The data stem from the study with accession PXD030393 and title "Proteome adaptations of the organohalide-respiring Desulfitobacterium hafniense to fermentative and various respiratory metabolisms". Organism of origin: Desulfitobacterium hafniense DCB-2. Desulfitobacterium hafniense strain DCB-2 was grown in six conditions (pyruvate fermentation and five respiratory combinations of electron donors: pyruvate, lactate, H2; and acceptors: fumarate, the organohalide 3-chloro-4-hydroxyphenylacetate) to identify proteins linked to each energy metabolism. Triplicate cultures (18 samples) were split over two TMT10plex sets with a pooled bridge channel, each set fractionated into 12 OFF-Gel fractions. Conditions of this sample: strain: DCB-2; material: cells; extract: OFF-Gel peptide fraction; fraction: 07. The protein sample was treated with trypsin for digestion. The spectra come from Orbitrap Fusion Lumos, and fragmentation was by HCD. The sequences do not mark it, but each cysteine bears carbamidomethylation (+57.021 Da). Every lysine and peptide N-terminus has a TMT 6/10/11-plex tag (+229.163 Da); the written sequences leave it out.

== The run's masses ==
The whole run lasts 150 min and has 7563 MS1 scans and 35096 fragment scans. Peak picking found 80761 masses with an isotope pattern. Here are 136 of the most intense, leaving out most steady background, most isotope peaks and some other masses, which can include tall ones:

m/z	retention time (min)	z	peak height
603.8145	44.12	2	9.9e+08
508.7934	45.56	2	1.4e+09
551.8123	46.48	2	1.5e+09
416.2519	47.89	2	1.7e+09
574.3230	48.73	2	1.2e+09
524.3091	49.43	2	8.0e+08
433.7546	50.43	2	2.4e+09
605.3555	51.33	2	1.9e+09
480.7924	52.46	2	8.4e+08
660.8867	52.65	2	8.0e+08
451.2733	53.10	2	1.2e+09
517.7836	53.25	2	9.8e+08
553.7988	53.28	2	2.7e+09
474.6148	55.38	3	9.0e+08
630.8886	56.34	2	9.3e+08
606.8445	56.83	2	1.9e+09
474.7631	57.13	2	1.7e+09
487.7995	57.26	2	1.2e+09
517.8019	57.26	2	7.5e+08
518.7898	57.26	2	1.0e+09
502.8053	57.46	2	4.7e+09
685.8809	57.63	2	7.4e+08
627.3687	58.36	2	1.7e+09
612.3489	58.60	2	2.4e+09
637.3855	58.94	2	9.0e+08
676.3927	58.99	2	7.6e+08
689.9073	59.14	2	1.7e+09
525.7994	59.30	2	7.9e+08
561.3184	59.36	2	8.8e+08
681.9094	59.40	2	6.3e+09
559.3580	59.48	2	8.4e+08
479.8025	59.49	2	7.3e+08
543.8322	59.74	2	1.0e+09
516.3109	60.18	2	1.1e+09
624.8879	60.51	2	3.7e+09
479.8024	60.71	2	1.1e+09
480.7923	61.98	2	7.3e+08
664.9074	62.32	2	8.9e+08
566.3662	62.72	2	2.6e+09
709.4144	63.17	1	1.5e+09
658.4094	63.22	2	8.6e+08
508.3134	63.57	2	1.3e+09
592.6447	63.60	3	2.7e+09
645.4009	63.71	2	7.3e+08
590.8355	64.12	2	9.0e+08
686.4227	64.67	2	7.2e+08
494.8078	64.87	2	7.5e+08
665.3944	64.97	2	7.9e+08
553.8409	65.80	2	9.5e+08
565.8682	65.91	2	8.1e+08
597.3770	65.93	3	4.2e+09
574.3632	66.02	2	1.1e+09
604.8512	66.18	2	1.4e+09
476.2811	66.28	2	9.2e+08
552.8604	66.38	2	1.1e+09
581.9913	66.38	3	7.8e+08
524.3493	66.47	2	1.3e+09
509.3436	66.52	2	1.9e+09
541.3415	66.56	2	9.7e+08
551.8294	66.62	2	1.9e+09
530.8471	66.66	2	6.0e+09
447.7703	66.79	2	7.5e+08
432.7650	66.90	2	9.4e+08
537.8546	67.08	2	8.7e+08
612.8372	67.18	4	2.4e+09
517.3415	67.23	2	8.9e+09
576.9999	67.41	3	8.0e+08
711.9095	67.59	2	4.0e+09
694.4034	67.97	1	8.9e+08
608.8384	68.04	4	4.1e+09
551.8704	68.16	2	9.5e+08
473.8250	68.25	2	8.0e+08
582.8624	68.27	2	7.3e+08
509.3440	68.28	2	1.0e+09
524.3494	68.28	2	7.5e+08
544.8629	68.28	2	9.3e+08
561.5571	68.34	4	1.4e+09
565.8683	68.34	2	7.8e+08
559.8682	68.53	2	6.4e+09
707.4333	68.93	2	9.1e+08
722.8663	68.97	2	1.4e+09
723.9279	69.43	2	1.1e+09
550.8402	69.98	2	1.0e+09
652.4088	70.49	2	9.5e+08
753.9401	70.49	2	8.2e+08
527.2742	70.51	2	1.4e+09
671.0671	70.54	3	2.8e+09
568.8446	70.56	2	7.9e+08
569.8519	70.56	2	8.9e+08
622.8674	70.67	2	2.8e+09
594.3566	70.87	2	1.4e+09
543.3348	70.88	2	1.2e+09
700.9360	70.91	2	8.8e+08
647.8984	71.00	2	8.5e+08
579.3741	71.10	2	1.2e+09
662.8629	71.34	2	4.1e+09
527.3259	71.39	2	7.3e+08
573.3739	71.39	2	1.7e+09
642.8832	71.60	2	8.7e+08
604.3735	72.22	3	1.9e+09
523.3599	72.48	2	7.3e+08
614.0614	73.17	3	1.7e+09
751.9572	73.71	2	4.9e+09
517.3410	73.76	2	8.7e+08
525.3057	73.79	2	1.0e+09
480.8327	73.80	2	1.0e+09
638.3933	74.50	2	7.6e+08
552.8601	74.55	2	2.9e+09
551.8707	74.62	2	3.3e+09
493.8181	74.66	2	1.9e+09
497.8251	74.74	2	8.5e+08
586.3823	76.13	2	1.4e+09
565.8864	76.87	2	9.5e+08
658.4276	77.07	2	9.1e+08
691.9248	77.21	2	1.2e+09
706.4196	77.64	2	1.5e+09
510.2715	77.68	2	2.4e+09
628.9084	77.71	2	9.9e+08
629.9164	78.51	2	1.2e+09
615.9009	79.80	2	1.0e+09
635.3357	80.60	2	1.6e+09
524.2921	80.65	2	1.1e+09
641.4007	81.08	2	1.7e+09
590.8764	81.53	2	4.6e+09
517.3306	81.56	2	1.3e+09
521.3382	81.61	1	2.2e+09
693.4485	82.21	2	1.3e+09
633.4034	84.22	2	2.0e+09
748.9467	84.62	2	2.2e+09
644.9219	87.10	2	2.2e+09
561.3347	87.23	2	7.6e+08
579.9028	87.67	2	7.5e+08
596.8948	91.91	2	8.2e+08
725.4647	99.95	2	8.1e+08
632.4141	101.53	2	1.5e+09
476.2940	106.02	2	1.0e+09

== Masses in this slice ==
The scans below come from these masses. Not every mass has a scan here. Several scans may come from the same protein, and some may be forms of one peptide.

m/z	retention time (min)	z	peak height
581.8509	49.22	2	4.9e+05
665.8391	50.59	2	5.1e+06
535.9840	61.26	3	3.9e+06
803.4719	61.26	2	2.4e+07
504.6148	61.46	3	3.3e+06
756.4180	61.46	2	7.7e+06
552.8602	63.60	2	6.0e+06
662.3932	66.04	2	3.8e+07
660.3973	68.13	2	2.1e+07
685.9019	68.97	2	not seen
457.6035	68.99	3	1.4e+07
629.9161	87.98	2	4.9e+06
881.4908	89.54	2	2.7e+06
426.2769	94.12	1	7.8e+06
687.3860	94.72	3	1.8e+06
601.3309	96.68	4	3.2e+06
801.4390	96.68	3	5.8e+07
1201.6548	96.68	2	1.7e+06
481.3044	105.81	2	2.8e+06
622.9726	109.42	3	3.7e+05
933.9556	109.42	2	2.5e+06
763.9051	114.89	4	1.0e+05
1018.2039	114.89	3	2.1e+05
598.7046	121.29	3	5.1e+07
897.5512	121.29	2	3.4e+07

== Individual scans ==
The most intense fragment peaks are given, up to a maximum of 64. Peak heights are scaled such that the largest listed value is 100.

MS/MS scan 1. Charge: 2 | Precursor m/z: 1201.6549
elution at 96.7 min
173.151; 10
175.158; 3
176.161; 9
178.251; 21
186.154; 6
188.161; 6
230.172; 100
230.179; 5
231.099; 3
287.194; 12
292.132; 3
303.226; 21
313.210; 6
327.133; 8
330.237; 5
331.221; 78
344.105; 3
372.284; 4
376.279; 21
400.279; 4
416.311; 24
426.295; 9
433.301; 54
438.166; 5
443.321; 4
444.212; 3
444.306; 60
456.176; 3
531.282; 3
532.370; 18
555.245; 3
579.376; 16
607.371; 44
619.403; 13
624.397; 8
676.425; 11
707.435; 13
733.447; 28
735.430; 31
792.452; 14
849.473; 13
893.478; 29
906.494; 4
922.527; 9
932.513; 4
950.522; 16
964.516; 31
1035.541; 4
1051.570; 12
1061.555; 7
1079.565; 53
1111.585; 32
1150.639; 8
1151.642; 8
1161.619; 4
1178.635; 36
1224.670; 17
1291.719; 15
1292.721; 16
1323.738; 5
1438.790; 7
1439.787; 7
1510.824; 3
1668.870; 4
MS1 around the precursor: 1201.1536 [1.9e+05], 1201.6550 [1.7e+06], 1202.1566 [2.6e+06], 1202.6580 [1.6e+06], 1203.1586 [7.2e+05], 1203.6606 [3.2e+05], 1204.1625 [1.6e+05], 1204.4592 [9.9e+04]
Proposed peptide: TIYQGGTEVIFACGGSVGK
Reliability: 99%
Protein: Basic membrane lipoprotein (Dhaf_2259, B8FSS9)
Identified fragments: 230.172 (whole tag), 331.221 (b1), 444.306 (b2), 433.301 (y2), 1079.565 (b8), 607.371 (b3), 1178.635 (b9), 1111.585 (y9), 964.516 (y8), 735.430 (b4), 893.478 (y7), 733.447 (y6), 416.311 (a2), 303.226 (a1), 376.279 (y1), 532.370 (y3), 1224.670 (y10), 1292.721 (b10 M+1), 579.376 (a3), 950.522 (b7), 1291.719 (b10), 792.452 (b5), 619.403 (y4), 707.435 (a4), 849.473 (b6), 1051.570 (a8), 676.425 (y5), 922.527 (a7), 426.295 (b2-H2O), 1151.642 (a9 M+1), 1150.639 (a9), 1061.555 (b8-H2O), 1439.787 (b11 M+1), 1438.790 (b11), 1323.738 (y11), 932.513 (b7-H2O), 231.099 (TE internal), 292.132 (YQ internal)

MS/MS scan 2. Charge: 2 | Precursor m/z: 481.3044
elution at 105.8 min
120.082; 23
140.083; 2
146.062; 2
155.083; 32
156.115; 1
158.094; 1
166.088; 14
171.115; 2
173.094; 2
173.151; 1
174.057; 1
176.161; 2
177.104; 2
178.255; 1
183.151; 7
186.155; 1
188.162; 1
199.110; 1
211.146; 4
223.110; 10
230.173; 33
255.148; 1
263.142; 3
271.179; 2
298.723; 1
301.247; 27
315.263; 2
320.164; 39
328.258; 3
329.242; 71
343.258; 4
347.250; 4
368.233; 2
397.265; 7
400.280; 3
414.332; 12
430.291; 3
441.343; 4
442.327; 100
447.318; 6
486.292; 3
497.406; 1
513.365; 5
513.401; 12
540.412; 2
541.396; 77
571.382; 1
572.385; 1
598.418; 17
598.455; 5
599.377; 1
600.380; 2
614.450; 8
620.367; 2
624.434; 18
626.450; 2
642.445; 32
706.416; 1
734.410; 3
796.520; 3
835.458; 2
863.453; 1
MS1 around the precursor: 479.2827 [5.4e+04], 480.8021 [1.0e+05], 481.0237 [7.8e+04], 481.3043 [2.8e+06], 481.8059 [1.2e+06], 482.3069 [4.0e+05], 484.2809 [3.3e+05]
Proposed peptide: VIVTPGF
Reliability: 98%
Protein: Basic membrane lipoprotein (Dhaf_2259, B8FSS9)
Identified fragments: 442.327 (b2), 541.396 (b3), 329.242 (b1), 320.164 (y3), 230.173 (whole tag), 155.083 (PG internal), 642.445 (b4), 301.247 (a1), 120.082 (imm(F)), 624.434 (b4-H2O), 166.088 (y1), 513.401 (a3), 414.332 (a2), 223.110 (y2), 614.450 (a4), 796.520 (b6), 171.115 (TP-CO internal), 199.110 (TP internal)

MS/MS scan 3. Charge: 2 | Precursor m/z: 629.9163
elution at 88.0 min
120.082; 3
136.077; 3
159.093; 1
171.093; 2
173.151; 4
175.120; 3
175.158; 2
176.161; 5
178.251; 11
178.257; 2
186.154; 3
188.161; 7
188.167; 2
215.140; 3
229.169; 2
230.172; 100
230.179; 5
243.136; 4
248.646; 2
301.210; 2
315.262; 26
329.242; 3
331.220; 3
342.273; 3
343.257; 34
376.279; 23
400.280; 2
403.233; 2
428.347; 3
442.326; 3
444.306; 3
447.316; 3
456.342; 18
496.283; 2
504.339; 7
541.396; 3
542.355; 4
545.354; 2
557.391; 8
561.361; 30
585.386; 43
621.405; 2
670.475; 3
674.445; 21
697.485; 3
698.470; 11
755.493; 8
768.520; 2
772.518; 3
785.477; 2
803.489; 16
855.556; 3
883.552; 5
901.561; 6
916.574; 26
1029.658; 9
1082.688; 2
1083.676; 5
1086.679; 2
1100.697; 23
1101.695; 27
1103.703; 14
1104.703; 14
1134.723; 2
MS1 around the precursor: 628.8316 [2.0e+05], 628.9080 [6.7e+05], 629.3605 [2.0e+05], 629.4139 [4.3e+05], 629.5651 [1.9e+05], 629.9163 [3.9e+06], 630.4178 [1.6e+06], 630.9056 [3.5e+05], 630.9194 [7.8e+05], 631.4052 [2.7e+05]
Proposed peptide: ILEIGQK
Reliability: 99%
Protein: Class II aldolase/adducin family protein (Dhaf_3764, B8FRM0)
Identified fragments: 230.172 (whole tag), 585.386 (b3), 343.257 (b1), 561.361 (y3), 916.574 (y6), 315.262 (a1), 376.279 (y1), 674.445 (y4), 456.342 (b2), 803.489 (y5), 698.470 (b4), 557.391 (a3), 755.493 (b5), 504.339 (y2), 883.552 (b6), 243.136 (LE internal), 670.475 (a4), 855.556 (a6), 428.347 (a2), 215.140 (LE-CO internal), 785.477 (y5-H2O), 621.405 (p-NH3^2)

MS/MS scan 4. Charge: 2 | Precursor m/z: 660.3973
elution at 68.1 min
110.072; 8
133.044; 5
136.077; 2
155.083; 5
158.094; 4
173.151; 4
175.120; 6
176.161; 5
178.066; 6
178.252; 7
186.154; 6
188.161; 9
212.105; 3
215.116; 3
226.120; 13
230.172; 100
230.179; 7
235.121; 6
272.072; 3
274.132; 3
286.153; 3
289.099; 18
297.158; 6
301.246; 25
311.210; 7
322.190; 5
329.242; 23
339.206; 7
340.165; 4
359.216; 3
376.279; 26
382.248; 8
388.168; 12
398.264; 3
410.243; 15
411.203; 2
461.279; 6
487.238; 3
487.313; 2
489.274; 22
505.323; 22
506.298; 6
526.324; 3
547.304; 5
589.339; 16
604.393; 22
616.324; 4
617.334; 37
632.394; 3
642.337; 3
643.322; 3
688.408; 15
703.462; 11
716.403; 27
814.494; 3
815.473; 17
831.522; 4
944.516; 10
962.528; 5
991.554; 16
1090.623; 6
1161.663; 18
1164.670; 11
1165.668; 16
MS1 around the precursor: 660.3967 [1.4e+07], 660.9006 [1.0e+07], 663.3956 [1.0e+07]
Proposed peptide: VCQVVEK
Reliability: 99%
Protein: Class II aldolase/adducin family protein (Dhaf_3764, B8FRM0)
Identified fragments: 230.172 (whole tag), 617.334 (b3), 716.403 (b4), 376.279 (y1), 301.246 (a1), 329.242 (b1), 489.274 (b2), 604.393 (y3), 505.323 (y2), 289.099 (CQ internal), 815.473 (b5), 991.554 (y6), 589.339 (a3), 688.408 (a4), 388.168 (CQV internal), 703.462 (y4), 944.516 (b6), 461.279 (a2), 133.044 (imm(C(cam))), 831.522 (y5), 814.494 (y5-NH3), 487.238 (CQVV internal), 487.313 (y2-H2O)

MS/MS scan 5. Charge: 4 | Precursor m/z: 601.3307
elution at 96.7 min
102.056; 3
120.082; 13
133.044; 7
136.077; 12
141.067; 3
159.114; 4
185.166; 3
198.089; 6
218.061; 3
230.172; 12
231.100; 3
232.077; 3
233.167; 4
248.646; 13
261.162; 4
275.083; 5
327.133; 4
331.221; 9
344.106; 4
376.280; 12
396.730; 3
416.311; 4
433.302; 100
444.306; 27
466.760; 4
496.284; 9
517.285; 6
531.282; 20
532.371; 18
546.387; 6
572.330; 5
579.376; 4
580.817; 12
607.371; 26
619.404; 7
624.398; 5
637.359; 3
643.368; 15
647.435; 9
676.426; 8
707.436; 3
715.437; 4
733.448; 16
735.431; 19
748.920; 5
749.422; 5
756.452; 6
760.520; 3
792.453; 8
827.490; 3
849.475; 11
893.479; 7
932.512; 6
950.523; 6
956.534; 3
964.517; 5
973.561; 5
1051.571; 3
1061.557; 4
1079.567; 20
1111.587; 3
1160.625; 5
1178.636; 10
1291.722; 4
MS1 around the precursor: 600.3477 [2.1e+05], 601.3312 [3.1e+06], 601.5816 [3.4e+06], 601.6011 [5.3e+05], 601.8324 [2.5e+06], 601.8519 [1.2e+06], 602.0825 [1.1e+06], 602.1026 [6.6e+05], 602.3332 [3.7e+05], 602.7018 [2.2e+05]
Same neutral mass as scan 1, at another charge and at about the same time. Shared peaks include scan 1's y2, y3, y4, y5, y6, y7, y8 and y9.
Proposed peptide: TIYQGGTEVIFACGGSVGK
Reliability: 99%
Protein: Basic membrane lipoprotein (Dhaf_2259, B8FSS9)
Identified fragments: 433.302 (y2), 444.306 (b2), 607.371 (b3), 1079.567 (b8), 735.431 (b4), 532.371 (y3), 733.448 (y6), 120.082 (imm(F)), 136.077 (imm(Y)), 230.172 (whole tag), 376.280 (y1), 849.475 (b6), 1178.636 (b9), 331.221 (b1), 792.453 (b5), 676.426 (y5), 133.044 (imm(C(cam))), 619.404 (y4), 893.479 (y7), 932.512 (b7-H2O), 950.523 (b7), 964.517 (y8), 1160.625 (b9-H2O), 275.083 (CGG internal), 715.437 (y6-H2O), 261.162 (IF internal), 1061.557 (b8-H2O), 233.167 (IF-CO internal), 416.311 (a2), 579.376 (a3), 1291.722 (b10), 231.100 (TE internal), 218.061 (CG internal), 707.436 (a4), 102.056 (imm(E)), 1051.571 (a8), 1111.587 (y9), 232.077 (AC internal)

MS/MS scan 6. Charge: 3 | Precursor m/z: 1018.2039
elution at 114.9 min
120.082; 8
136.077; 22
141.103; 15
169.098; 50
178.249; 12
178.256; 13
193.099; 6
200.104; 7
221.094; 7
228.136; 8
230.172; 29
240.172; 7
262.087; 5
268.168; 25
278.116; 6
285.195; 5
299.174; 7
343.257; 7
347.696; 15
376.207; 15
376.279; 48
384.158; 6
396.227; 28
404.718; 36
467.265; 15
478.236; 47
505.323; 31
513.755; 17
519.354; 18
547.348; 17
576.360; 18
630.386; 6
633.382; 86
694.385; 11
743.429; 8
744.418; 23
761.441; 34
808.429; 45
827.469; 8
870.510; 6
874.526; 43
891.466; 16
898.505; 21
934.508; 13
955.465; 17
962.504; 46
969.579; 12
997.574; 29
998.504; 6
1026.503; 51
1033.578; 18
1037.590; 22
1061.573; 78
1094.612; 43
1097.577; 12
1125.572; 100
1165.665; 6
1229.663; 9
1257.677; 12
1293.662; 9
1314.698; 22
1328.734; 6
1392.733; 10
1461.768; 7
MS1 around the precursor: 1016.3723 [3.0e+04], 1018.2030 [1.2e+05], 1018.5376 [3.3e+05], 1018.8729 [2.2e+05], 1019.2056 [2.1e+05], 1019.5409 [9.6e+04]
Proposed peptide: LGFM(ox)GGM(ox)AVPAVQAFGYGYLQGAEK
Reliability: 99%
Protein: Basic membrane lipoprotein (Dhaf_2259, B8FSS9)
Identified fragments: 1125.572 (b9), 633.382 (y4), 1061.573 (b9-CH4SO), 1026.503 (b8), 169.098 (PA internal), 376.279 (y1), 962.504 (b8-CH4SO), 808.429 (b6), 874.526 (y6), 1094.612 (y8), 761.441 (y5), 505.323 (y2), 230.172 (whole tag), 396.227 (PAVQ internal), 268.168 (AVP internal), 744.418 (y5-NH3), 136.077 (imm(Y)), 1314.698 (y10), 1037.590 (y7), 519.354 (a3), 576.360 (y3), 955.465 (b7), 547.348 (b3), 891.466 (b7-CH4SO), 467.265 (PAVQA internal), 141.103 (PA-CO internal), 1097.577 (a9), 1257.677 (y9), 694.385 (b4), 1392.733 (b12), 1293.662 (b11), 1229.663 (b11-CH4SO), 743.429 (y5-H2O), 120.082 (imm(F)), 228.136 (VQ internal), 299.174 (AVQ internal), 200.104 (QA internal), 343.257 (b1), 1461.768 (y11), 221.094 (GY internal), 998.504 (a8), 193.099 (GY-CO internal), 384.158 (YGY internal), 630.386 (b4-CH4SO), 1328.734 (b12-CH4SO), 278.116 (GYG internal), 262.087 (M(ox)GG internal)

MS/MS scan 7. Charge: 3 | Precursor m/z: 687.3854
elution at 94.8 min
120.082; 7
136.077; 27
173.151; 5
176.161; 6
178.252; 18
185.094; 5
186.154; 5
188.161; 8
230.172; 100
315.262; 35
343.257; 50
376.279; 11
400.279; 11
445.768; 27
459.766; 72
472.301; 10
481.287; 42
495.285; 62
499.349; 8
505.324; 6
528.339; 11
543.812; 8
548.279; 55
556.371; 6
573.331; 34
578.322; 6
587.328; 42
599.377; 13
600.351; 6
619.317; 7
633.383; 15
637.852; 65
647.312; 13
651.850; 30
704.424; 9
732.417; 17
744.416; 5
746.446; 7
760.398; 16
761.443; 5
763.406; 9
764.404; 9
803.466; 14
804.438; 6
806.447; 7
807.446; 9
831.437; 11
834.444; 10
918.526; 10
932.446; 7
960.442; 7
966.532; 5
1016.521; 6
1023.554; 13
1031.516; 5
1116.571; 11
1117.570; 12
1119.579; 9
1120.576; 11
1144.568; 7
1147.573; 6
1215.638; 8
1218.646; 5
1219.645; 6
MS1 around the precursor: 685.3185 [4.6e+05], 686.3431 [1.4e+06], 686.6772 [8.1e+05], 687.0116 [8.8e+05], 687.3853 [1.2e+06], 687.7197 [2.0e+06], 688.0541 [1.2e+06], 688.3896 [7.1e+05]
Against scan 6, this peptide measures about 992.46 Da lighter. The peaks in common include scan 6's y1, y2, y4 and y5. Shifted by that mass: that scan's b12 to 400.279 (b2 here).
Proposed peptide: AVQAFGYGYLQGAEK
Reliability: 90%
Protein: Basic membrane lipoprotein (Dhaf_2259, B8FSS9)
Identified fragments: 230.172 (whole tag), 136.077 (imm(Y)), 633.383 (y4), 803.466 (b6), 1023.554 (b8), 599.377 (b4), 400.279 (b2), 376.279 (y1), 528.339 (b3), 120.082 (imm(F)), 746.446 (b5), 505.324 (y2), 761.443 (y5), 966.532 (b7), 744.416 (y5-NH3)

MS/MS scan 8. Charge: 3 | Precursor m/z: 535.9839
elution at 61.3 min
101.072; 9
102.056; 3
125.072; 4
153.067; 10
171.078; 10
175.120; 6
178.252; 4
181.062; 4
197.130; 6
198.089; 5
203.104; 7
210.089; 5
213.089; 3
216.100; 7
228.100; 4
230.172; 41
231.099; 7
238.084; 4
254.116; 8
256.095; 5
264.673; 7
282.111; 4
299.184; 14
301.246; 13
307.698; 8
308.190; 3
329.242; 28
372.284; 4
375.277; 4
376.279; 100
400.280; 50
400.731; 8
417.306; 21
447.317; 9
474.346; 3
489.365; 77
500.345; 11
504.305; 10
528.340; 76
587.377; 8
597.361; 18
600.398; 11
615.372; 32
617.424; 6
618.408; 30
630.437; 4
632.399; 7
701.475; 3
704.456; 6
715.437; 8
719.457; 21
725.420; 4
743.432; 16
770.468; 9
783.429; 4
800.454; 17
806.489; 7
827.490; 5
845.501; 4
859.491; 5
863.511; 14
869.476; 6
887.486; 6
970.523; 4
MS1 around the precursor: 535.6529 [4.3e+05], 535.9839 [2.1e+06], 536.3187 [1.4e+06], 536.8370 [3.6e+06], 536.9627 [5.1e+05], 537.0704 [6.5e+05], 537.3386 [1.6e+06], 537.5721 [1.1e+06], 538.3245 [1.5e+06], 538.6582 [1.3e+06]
Proposed peptide: VAQSQGSTEIK
Reliability: 99%
Protein: NADH-quinone oxidoreductase subunit N (nuoN, B8FRJ7)
Identified fragments: 376.279 (y1), 489.365 (y2), 528.340 (b3), 400.280 (b2), 230.172 (whole tag), 615.372 (b4), 618.408 (y3), 329.242 (b1), 719.457 (y4), 597.361 (b4-H2O), 800.454 (b6), 743.432 (b5), 863.511 (y6), 301.246 (a1), 500.345 (a3), 600.398 (y3-H2O), 101.072 (imm(Q)), 715.437 (a5), 587.377 (a4), 216.100 (QS internal), 203.104 (TE-CO internal), 231.099 (TE internal), 806.489 (y5), 887.486 (b7), 869.476 (b7-H2O), 198.089 (QS-H2O internal), 859.491 (a7), 783.429 (b6-NH3), 372.284 (a2), 725.420 (b5-H2O), 845.501 (y6-H2O), 970.523 (b8-H2O), 213.089 (TE-H2O internal), 102.056 (imm(E))

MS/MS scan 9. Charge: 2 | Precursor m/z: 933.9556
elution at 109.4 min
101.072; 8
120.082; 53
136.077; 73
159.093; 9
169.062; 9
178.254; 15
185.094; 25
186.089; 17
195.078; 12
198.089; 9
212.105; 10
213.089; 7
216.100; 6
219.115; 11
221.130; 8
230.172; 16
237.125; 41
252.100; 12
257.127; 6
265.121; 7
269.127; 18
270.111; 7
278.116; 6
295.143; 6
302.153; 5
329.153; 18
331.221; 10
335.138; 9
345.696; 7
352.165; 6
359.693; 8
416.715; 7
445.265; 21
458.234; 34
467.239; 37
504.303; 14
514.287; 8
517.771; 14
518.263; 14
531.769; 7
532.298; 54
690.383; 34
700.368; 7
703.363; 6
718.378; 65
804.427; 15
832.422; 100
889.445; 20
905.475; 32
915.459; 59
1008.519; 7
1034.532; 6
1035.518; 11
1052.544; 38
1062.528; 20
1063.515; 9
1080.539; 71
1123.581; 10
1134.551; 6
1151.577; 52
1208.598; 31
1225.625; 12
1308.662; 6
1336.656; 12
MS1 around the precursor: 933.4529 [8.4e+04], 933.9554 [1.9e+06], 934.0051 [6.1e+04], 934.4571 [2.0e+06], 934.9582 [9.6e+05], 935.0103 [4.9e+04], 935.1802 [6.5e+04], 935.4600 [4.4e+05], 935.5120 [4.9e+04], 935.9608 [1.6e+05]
Proposed peptide: TNSWNTFAGQTTYF
Reliability: 99%
Protein: Basic membrane lipoprotein (Dhaf_2259, B8FSS9)
Identified fragments: 832.422 (b5), 136.077 (imm(Y)), 1080.539 (b7), 718.378 (b4), 915.459 (b6-H2O), 532.298 (b3), 120.082 (imm(F)), 1151.577 (b8), 237.125 (TY-CO internal), 1052.544 (a7), 690.383 (a4), 1208.598 (b9), 445.265 (b2), 1062.528 (b7-H2O), 329.153 (y2), 186.089 (GQ internal), 230.172 (whole tag), 804.427 (a5), 504.303 (a3), 1336.656 (b10), 219.115 (FA internal), 331.221 (b1), 1123.581 (a8), 1063.515 (b7-NH3), 159.093 (imm(W)), 198.089 (NT-H2O internal), 101.072 (imm(Q)), 514.287 (b3-H2O), 700.368 (b4-H2O), 265.121 (TY internal), 1308.662 (a10), 1134.551 (b8-NH3), 216.100 (NT internal), 257.127 (AGQ internal)

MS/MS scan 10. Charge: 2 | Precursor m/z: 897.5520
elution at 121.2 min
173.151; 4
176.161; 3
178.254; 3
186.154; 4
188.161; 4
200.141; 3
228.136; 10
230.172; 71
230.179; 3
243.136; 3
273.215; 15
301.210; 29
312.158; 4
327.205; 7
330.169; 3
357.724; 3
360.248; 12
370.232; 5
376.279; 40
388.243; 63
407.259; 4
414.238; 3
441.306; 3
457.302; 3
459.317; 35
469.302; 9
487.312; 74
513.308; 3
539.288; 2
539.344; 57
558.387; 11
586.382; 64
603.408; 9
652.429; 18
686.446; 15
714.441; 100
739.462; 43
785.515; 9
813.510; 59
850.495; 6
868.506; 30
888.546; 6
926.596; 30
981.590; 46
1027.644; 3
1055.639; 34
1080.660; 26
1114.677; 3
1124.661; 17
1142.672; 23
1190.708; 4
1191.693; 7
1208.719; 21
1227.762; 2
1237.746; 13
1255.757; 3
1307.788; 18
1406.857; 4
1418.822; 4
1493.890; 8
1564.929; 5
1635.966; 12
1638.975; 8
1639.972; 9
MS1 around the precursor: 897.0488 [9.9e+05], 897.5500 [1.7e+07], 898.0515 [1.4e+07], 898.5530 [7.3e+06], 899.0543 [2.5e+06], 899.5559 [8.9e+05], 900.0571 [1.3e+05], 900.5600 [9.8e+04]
Proposed peptide: ASVVQVLESIYK
Reliability: 99%
Protein: Basic membrane lipoprotein (Dhaf_2259, B8FSS9)
Identified fragments: 714.441 (b5), 487.312 (b3), 230.172 (whole tag), 586.382 (b4), 388.243 (b2), 813.510 (b6), 539.344 (y2), 981.590 (y6), 739.462 (y4), 376.279 (y1), 459.317 (a3), 1055.639 (b8), 926.596 (b7), 868.506 (y5), 301.210 (b1), 1080.660 (y7), 1142.672 (b9), 1208.719 (y8), 1307.788 (y9), 652.429 (y3), 1124.661 (b9-H2O), 273.215 (a1), 686.446 (a5), 1237.746 (b10-H2O), 360.248 (a2), 558.387 (a4), 228.136 (VQ internal), 469.302 (b3-H2O), 785.515 (a6), 1493.890 (y11), 1191.693 (y8-NH3), 327.205 (VVQ internal), 850.495 (y5-H2O), 888.546 (p-H2O^2), 370.232 (b2-H2O), 312.158 (LES-H2O internal), 1418.822 (b11), 1190.708 (y8-H2O), 1406.857 (y10), 1255.757 (b10), 330.169 (LES internal), 1027.644 (a8), 414.238 (SVVQ internal), 1114.677 (a9), 243.136 (LE internal), 200.141 (VQ-CO internal), 1227.762 (a10)

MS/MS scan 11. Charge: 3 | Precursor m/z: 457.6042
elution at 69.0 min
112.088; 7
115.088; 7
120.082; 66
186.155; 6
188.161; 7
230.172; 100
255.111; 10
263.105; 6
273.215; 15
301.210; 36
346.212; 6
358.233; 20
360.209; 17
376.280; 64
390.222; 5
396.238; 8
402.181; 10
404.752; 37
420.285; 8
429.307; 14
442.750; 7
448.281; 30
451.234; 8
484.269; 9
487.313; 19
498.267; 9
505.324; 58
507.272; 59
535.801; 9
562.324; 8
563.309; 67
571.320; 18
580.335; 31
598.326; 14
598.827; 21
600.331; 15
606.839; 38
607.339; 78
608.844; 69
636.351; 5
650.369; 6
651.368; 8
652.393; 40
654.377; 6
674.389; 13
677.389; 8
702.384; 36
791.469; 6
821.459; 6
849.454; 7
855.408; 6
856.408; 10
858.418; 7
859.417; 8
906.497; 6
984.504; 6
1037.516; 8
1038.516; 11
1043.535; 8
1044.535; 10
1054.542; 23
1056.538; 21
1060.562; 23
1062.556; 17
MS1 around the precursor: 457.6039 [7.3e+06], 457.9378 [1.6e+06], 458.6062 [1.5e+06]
Proposed peptide: AFDRFEK
Reliability: 99%
Protein: Basic membrane lipoprotein (Dhaf_2259, B8FSS9)
Identified fragments: 230.172 (whole tag), 563.309 (b3), 120.082 (imm(F)), 376.280 (y1), 505.324 (y2), 652.393 (y3), 404.752 (y4^2), 301.210 (b1), 702.384 (b4-NH3), 448.281 (b2), 487.313 (y2-H2O), 360.209 (b4^2), 273.215 (a1), 498.267 (b6^2), 535.801 (y6^2), 420.285 (a2), 396.238 (y4-NH3^2), 849.454 (b5-NH3), 112.088 (imm(R-NH3)), 906.497 (y5-NH3), 263.105 (FD internal), 791.469 (y4-NH3)

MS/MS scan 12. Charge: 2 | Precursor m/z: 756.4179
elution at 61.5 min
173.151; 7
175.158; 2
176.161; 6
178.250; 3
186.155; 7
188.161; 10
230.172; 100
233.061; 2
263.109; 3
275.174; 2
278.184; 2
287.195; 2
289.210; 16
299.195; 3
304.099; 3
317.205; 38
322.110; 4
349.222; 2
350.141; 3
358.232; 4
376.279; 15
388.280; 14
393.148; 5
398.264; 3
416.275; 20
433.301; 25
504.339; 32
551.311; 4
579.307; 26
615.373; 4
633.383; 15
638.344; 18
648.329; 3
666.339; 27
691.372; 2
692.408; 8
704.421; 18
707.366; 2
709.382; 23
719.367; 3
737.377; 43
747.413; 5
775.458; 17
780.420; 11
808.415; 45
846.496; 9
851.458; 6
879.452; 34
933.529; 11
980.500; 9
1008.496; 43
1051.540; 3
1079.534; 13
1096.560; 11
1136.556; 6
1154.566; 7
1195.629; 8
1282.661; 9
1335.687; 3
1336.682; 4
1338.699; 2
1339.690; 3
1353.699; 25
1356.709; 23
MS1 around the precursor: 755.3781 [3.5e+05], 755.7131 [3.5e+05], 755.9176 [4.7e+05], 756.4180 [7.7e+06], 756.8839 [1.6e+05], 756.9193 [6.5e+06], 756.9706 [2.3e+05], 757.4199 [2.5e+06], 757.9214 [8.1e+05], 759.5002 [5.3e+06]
Proposed peptide: SVM(diox)SAAAEAGK
Reliability: 90%
Protein: Basic membrane lipoprotein (Dhaf_2259, B8FSS9)
Identified fragments: 230.172 (whole tag), 808.415 (b6), 737.377 (b5), 1008.496 (b8), 317.205 (b1), 879.452 (b7), 504.339 (y3), 666.339 (b4), 579.307 (b3), 433.301 (y2), 709.382 (a5), 416.275 (b2), 638.344 (a4), 704.421 (y5), 775.458 (y6), 289.210 (a1), 376.279 (y1), 633.383 (y4), 388.280 (a2), 1079.534 (b9), 1096.560 (y9), 933.529 (y8), 780.420 (a6), 980.500 (a8), 846.496 (y7), 1195.629 (y10), 851.458 (a7), 1136.556 (b10), 747.413 (p-H2O^2), 393.148 (M(diox)SAA internal), 322.110 (M(diox)SA internal), 551.311 (a3), 615.373 (y4-H2O), 304.099 (M(diox)SA-H2O internal), 719.367 (b5-H2O), 350.141 (VM(diox)S internal), 1051.540 (a9), 648.329 (b4-H2O), 398.264 (b2-H2O), 263.109 (VM(diox) internal)

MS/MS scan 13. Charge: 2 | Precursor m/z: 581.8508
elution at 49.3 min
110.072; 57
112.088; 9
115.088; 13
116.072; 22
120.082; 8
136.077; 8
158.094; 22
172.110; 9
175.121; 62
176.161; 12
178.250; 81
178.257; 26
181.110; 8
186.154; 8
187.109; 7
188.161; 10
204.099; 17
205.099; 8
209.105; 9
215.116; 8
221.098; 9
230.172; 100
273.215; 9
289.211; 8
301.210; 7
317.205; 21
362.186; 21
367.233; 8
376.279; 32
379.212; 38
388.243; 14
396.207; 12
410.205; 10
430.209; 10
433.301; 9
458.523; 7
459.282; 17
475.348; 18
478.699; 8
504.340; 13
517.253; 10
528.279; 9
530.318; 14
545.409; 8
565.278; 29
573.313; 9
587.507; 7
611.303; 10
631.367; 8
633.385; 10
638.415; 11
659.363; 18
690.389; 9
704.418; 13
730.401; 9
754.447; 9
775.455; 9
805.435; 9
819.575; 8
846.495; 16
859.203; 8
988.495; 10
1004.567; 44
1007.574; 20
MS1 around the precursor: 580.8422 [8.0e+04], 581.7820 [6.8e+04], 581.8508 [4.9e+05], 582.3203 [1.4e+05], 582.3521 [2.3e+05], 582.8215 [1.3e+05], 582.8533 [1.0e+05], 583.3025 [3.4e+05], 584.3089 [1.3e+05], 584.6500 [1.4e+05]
Compared with scan 12, the neutral mass is about 349.13 Da lighter. The peaks in common include that scan's b1, y1, y2, y3, y4, y5, y6 and y7. Shifted by that mass: that scan's b5 to 388.243 (b2 here), b6 to 459.282 (b3 here), b7 to 530.318 (b4 here), b8 to 659.363 (b5 here), b9 to 730.401 (b6 here).
Proposed peptide: SAAAEAGK
Reliability: 99%
Protein: Basic membrane lipoprotein (Dhaf_2259, B8FSS9)
Identified fragments: 230.172 (whole tag), 376.279 (y1), 317.205 (b1), 659.363 (b5), 459.282 (b3), 846.495 (y7), 530.318 (b4), 388.243 (b2), 504.340 (y3), 704.418 (y5), 633.385 (y4), 775.455 (y6), 433.301 (y2), 730.401 (b6), 631.367 (a5), 289.211 (a1)

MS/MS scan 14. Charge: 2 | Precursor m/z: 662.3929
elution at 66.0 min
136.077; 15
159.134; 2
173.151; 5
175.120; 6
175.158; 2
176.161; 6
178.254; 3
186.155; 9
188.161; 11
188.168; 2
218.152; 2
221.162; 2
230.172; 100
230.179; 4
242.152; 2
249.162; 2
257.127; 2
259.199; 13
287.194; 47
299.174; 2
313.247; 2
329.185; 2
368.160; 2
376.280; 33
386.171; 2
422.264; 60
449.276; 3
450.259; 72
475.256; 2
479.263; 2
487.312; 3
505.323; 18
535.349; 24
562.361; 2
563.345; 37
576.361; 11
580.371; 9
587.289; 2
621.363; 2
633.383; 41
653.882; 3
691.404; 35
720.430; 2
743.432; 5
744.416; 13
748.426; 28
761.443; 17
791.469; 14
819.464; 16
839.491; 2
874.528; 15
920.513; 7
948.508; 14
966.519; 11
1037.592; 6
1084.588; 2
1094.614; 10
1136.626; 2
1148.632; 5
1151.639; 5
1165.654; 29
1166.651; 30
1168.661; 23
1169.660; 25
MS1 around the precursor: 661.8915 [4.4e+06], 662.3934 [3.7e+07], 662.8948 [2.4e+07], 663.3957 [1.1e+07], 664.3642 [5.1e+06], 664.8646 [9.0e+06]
Relative to scan 7, the neutral mass is about 736.36 Da lighter. Recurring here: that scan's y1, y2, y4 and y5. Moved by the same mass: scan 7's b8 to 287.194 (b1 here).
Proposed peptide: GYLQGAEK
Reliability: 99%
Protein: Basic membrane lipoprotein (Dhaf_2259, B8FSS9)
Identified fragments: 230.172 (whole tag), 450.259 (b2), 422.264 (a2), 287.194 (b1), 633.383 (y4), 563.345 (b3), 691.404 (b4), 376.280 (y1), 748.426 (b5), 535.349 (a3), 505.323 (y2), 761.443 (y5), 819.464 (b6), 136.077 (imm(Y)), 874.528 (y6), 948.508 (b7), 791.469 (a6), 259.199 (a1), 744.416 (y5-NH3), 576.361 (y3), 920.513 (a7), 1037.592 (y7), 743.432 (y5-H2O), 487.312 (y2-H2O), 653.882 (p-NH3^2), 242.152 (LQ internal), 720.430 (a5), 386.171 (QGAE internal), 257.127 (QGA internal), 299.174 (LQG internal)

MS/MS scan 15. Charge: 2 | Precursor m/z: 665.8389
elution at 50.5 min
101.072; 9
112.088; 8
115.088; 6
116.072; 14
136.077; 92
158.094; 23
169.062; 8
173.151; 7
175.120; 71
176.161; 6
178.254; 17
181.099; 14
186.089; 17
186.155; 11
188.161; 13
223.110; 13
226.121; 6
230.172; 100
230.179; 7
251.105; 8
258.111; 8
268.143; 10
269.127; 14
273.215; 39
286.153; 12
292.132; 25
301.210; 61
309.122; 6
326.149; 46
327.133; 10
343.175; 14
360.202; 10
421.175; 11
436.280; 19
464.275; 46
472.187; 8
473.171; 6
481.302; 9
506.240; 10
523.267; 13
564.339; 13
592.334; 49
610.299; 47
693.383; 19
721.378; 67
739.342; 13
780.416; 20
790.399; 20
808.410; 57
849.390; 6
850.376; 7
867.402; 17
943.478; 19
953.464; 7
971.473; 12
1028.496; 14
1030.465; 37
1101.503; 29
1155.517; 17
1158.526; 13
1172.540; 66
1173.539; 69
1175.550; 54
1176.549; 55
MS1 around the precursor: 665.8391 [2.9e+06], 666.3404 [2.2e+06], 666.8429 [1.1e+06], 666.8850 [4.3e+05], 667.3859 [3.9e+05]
Proposed peptide: AYQESYGQR
Reliability: 99%
Protein: Class II aldolase/adducin family protein (Dhaf_3764, B8FRM0)
Identified fragments: 230.172 (whole tag), 136.077 (imm(Y)), 175.120 (y1), 721.378 (b4), 301.210 (b1), 808.410 (b5), 592.334 (b3), 610.299 (y5), 464.275 (b2), 273.215 (a1), 1030.465 (y8), 292.132 (YQ internal), 158.094 (y1-NH3), 790.399 (b5-H2O), 780.416 (a5), 436.280 (a2), 693.383 (a4), 943.478 (a6), 186.089 (GQ internal), 867.402 (y7), 343.175 (y3-NH3), 1028.496 (b7), 523.267 (y4), 739.342 (y6), 223.110 (SY-CO internal), 564.339 (a3), 971.473 (b6), 286.153 (y2-NH3), 421.175 (YQE internal), 506.240 (y4-NH3), 360.202 (y3), 101.072 (imm(Q)), 251.105 (SY internal), 112.088 (imm(R-NH3)), 258.111 (QE internal), 850.376 (y7-NH3), 953.464 (b6-H2O), 849.390 (y7-H2O)

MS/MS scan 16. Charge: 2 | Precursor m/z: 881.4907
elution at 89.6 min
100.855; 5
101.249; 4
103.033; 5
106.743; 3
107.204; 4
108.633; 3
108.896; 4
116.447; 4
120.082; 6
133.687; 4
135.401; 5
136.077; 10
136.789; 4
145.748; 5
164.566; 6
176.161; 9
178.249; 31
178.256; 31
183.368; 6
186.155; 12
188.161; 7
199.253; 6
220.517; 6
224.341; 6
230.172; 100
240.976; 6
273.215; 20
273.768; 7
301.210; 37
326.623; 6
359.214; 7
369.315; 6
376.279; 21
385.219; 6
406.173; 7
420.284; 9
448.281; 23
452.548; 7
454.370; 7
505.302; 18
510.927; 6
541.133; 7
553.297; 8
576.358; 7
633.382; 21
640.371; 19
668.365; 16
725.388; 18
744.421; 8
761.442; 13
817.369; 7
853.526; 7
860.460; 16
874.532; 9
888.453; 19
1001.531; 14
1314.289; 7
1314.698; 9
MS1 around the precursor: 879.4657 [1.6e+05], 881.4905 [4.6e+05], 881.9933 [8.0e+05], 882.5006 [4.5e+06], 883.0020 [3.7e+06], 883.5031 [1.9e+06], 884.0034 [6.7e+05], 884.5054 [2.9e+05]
Compared with scan 7, the neutral mass is about 298.17 Da lighter. Shared peaks include that scan's y1, y4 and y5. Shifted by that mass: scan 7's b4 to 301.210 (b1 here), b5 to 448.281 (b2 here), b6 to 505.302 (b3 here), b7 to 668.365 (b4 here), b8 to 725.388 (b5 here).
Proposed peptide: AFGYGYLQGAEK
Reliability: 99%
Protein: Basic membrane lipoprotein (Dhaf_2259, B8FSS9)
Identified fragments: 230.172 (whole tag), 301.210 (b1), 448.281 (b2), 376.279 (y1), 633.382 (y4), 273.215 (a1), 888.453 (b6), 640.371 (a4), 725.388 (b5), 505.302 (b3), 860.460 (a6), 668.365 (b4), 1001.531 (b7), 761.442 (y5), 136.077 (imm(Y)), 1314.698 (y10), 874.532 (y6), 420.284 (a2), 744.421 (y5-NH3), 576.358 (y3), 120.082 (imm(F))

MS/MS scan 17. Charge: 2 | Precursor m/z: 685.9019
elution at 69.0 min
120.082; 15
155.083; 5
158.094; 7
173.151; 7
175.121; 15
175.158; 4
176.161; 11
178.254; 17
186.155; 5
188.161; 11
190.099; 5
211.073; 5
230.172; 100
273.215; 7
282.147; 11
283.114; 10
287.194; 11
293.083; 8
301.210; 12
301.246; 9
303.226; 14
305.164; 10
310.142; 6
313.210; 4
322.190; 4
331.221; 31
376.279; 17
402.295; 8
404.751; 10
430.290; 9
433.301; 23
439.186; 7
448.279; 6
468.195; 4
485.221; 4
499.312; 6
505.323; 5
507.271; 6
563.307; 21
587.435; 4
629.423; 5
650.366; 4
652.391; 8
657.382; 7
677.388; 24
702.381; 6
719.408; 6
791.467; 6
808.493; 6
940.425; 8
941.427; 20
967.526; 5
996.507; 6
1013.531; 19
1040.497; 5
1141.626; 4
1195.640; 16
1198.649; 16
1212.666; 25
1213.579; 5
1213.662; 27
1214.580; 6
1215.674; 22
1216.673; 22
Same neutral mass as scan 11, in a different charge state and at about the same time. Shared peaks include that scan's b1, b2, b3, y1, y2, y3 and y4^2.
Proposed peptide: AFDRFEK
Reliability: 99%
Protein: Basic membrane lipoprotein (Dhaf_2259, B8FSS9)
Identified fragments: 230.172 (whole tag), 677.388 (p-NH3^2), 563.307 (b3), 376.279 (y1), 120.082 (imm(F)), 301.210 (b1), 404.751 (y4^2), 652.391 (y3), 273.215 (a1), 448.279 (b2), 719.408 (b4), 808.493 (y4), 791.467 (y4-NH3), 702.381 (b4-NH3), 505.323 (y2)

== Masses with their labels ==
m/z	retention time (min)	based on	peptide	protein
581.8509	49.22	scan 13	SAAAEAGK	Basic membrane lipoprotein (B8FSS9)
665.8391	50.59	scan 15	AYQESYGQR	Class II aldolase/adducin family protein (B8FRM0)
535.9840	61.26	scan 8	VAQSQGSTEIK	nuoN
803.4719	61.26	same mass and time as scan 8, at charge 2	VAQSQGSTEIK	nuoN
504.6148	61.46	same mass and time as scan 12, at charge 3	SVM(diox)SAAAEAGK	Basic membrane lipoprotein (B8FSS9)
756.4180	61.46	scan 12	SVM(diox)SAAAEAGK	Basic membrane lipoprotein (B8FSS9)
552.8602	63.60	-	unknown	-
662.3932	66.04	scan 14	GYLQGAEK	Basic membrane lipoprotein (B8FSS9)
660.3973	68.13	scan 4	VCQVVEK	Class II aldolase/adducin family protein (B8FRM0)
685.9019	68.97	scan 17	AFDRFEK	Basic membrane lipoprotein (B8FSS9)
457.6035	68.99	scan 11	AFDRFEK	Basic membrane lipoprotein (B8FSS9)
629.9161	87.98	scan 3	ILEIGQK	Class II aldolase/adducin family protein (B8FRM0)
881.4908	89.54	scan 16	AFGYGYLQGAEK	Basic membrane lipoprotein (B8FSS9)
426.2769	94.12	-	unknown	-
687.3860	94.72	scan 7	AVQAFGYGYLQGAEK	Basic membrane lipoprotein (B8FSS9)
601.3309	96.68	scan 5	TIYQGGTEVIFACGGSVGK	Basic membrane lipoprotein (B8FSS9)
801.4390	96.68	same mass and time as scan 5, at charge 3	TIYQGGTEVIFACGGSVGK	Basic membrane lipoprotein (B8FSS9)
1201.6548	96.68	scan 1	TIYQGGTEVIFACGGSVGK	Basic membrane lipoprotein (B8FSS9)
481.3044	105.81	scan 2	VIVTPGF	Basic membrane lipoprotein (B8FSS9)
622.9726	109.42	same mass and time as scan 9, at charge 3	TNSWNTFAGQTTYF	Basic membrane lipoprotein (B8FSS9)
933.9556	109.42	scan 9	TNSWNTFAGQTTYF	Basic membrane lipoprotein (B8FSS9)
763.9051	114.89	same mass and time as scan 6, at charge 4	LGFM(ox)GGM(ox)AVPAVQAFGYGYLQGAEK	Basic membrane lipoprotein (B8FSS9)
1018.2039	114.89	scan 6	LGFM(ox)GGM(ox)AVPAVQAFGYGYLQGAEK	Basic membrane lipoprotein (B8FSS9)
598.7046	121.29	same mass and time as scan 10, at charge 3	ASVVQVLESIYK	Basic membrane lipoprotein (B8FSS9)
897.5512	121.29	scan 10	ASVVQVLESIYK	Basic membrane lipoprotein (B8FSS9)

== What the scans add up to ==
- Scans 1, 2, 5, 6, 7, 9, 10, 11, 12, 13, 14, 16 and 17: 11 peptides of Basic membrane lipoprotein (Dhaf_2259, B8FSS9). These scans cover residues 106-112, 177-201, 235-264, 290-315 and 336-342 of its 394 residues.
- Scans 3, 4 and 15: 3 peptides of Class II aldolase/adducin family protein (Dhaf_3764, B8FRM0). These scans cover residues 6-12, 169-175 and 203-211 of its 212 residues.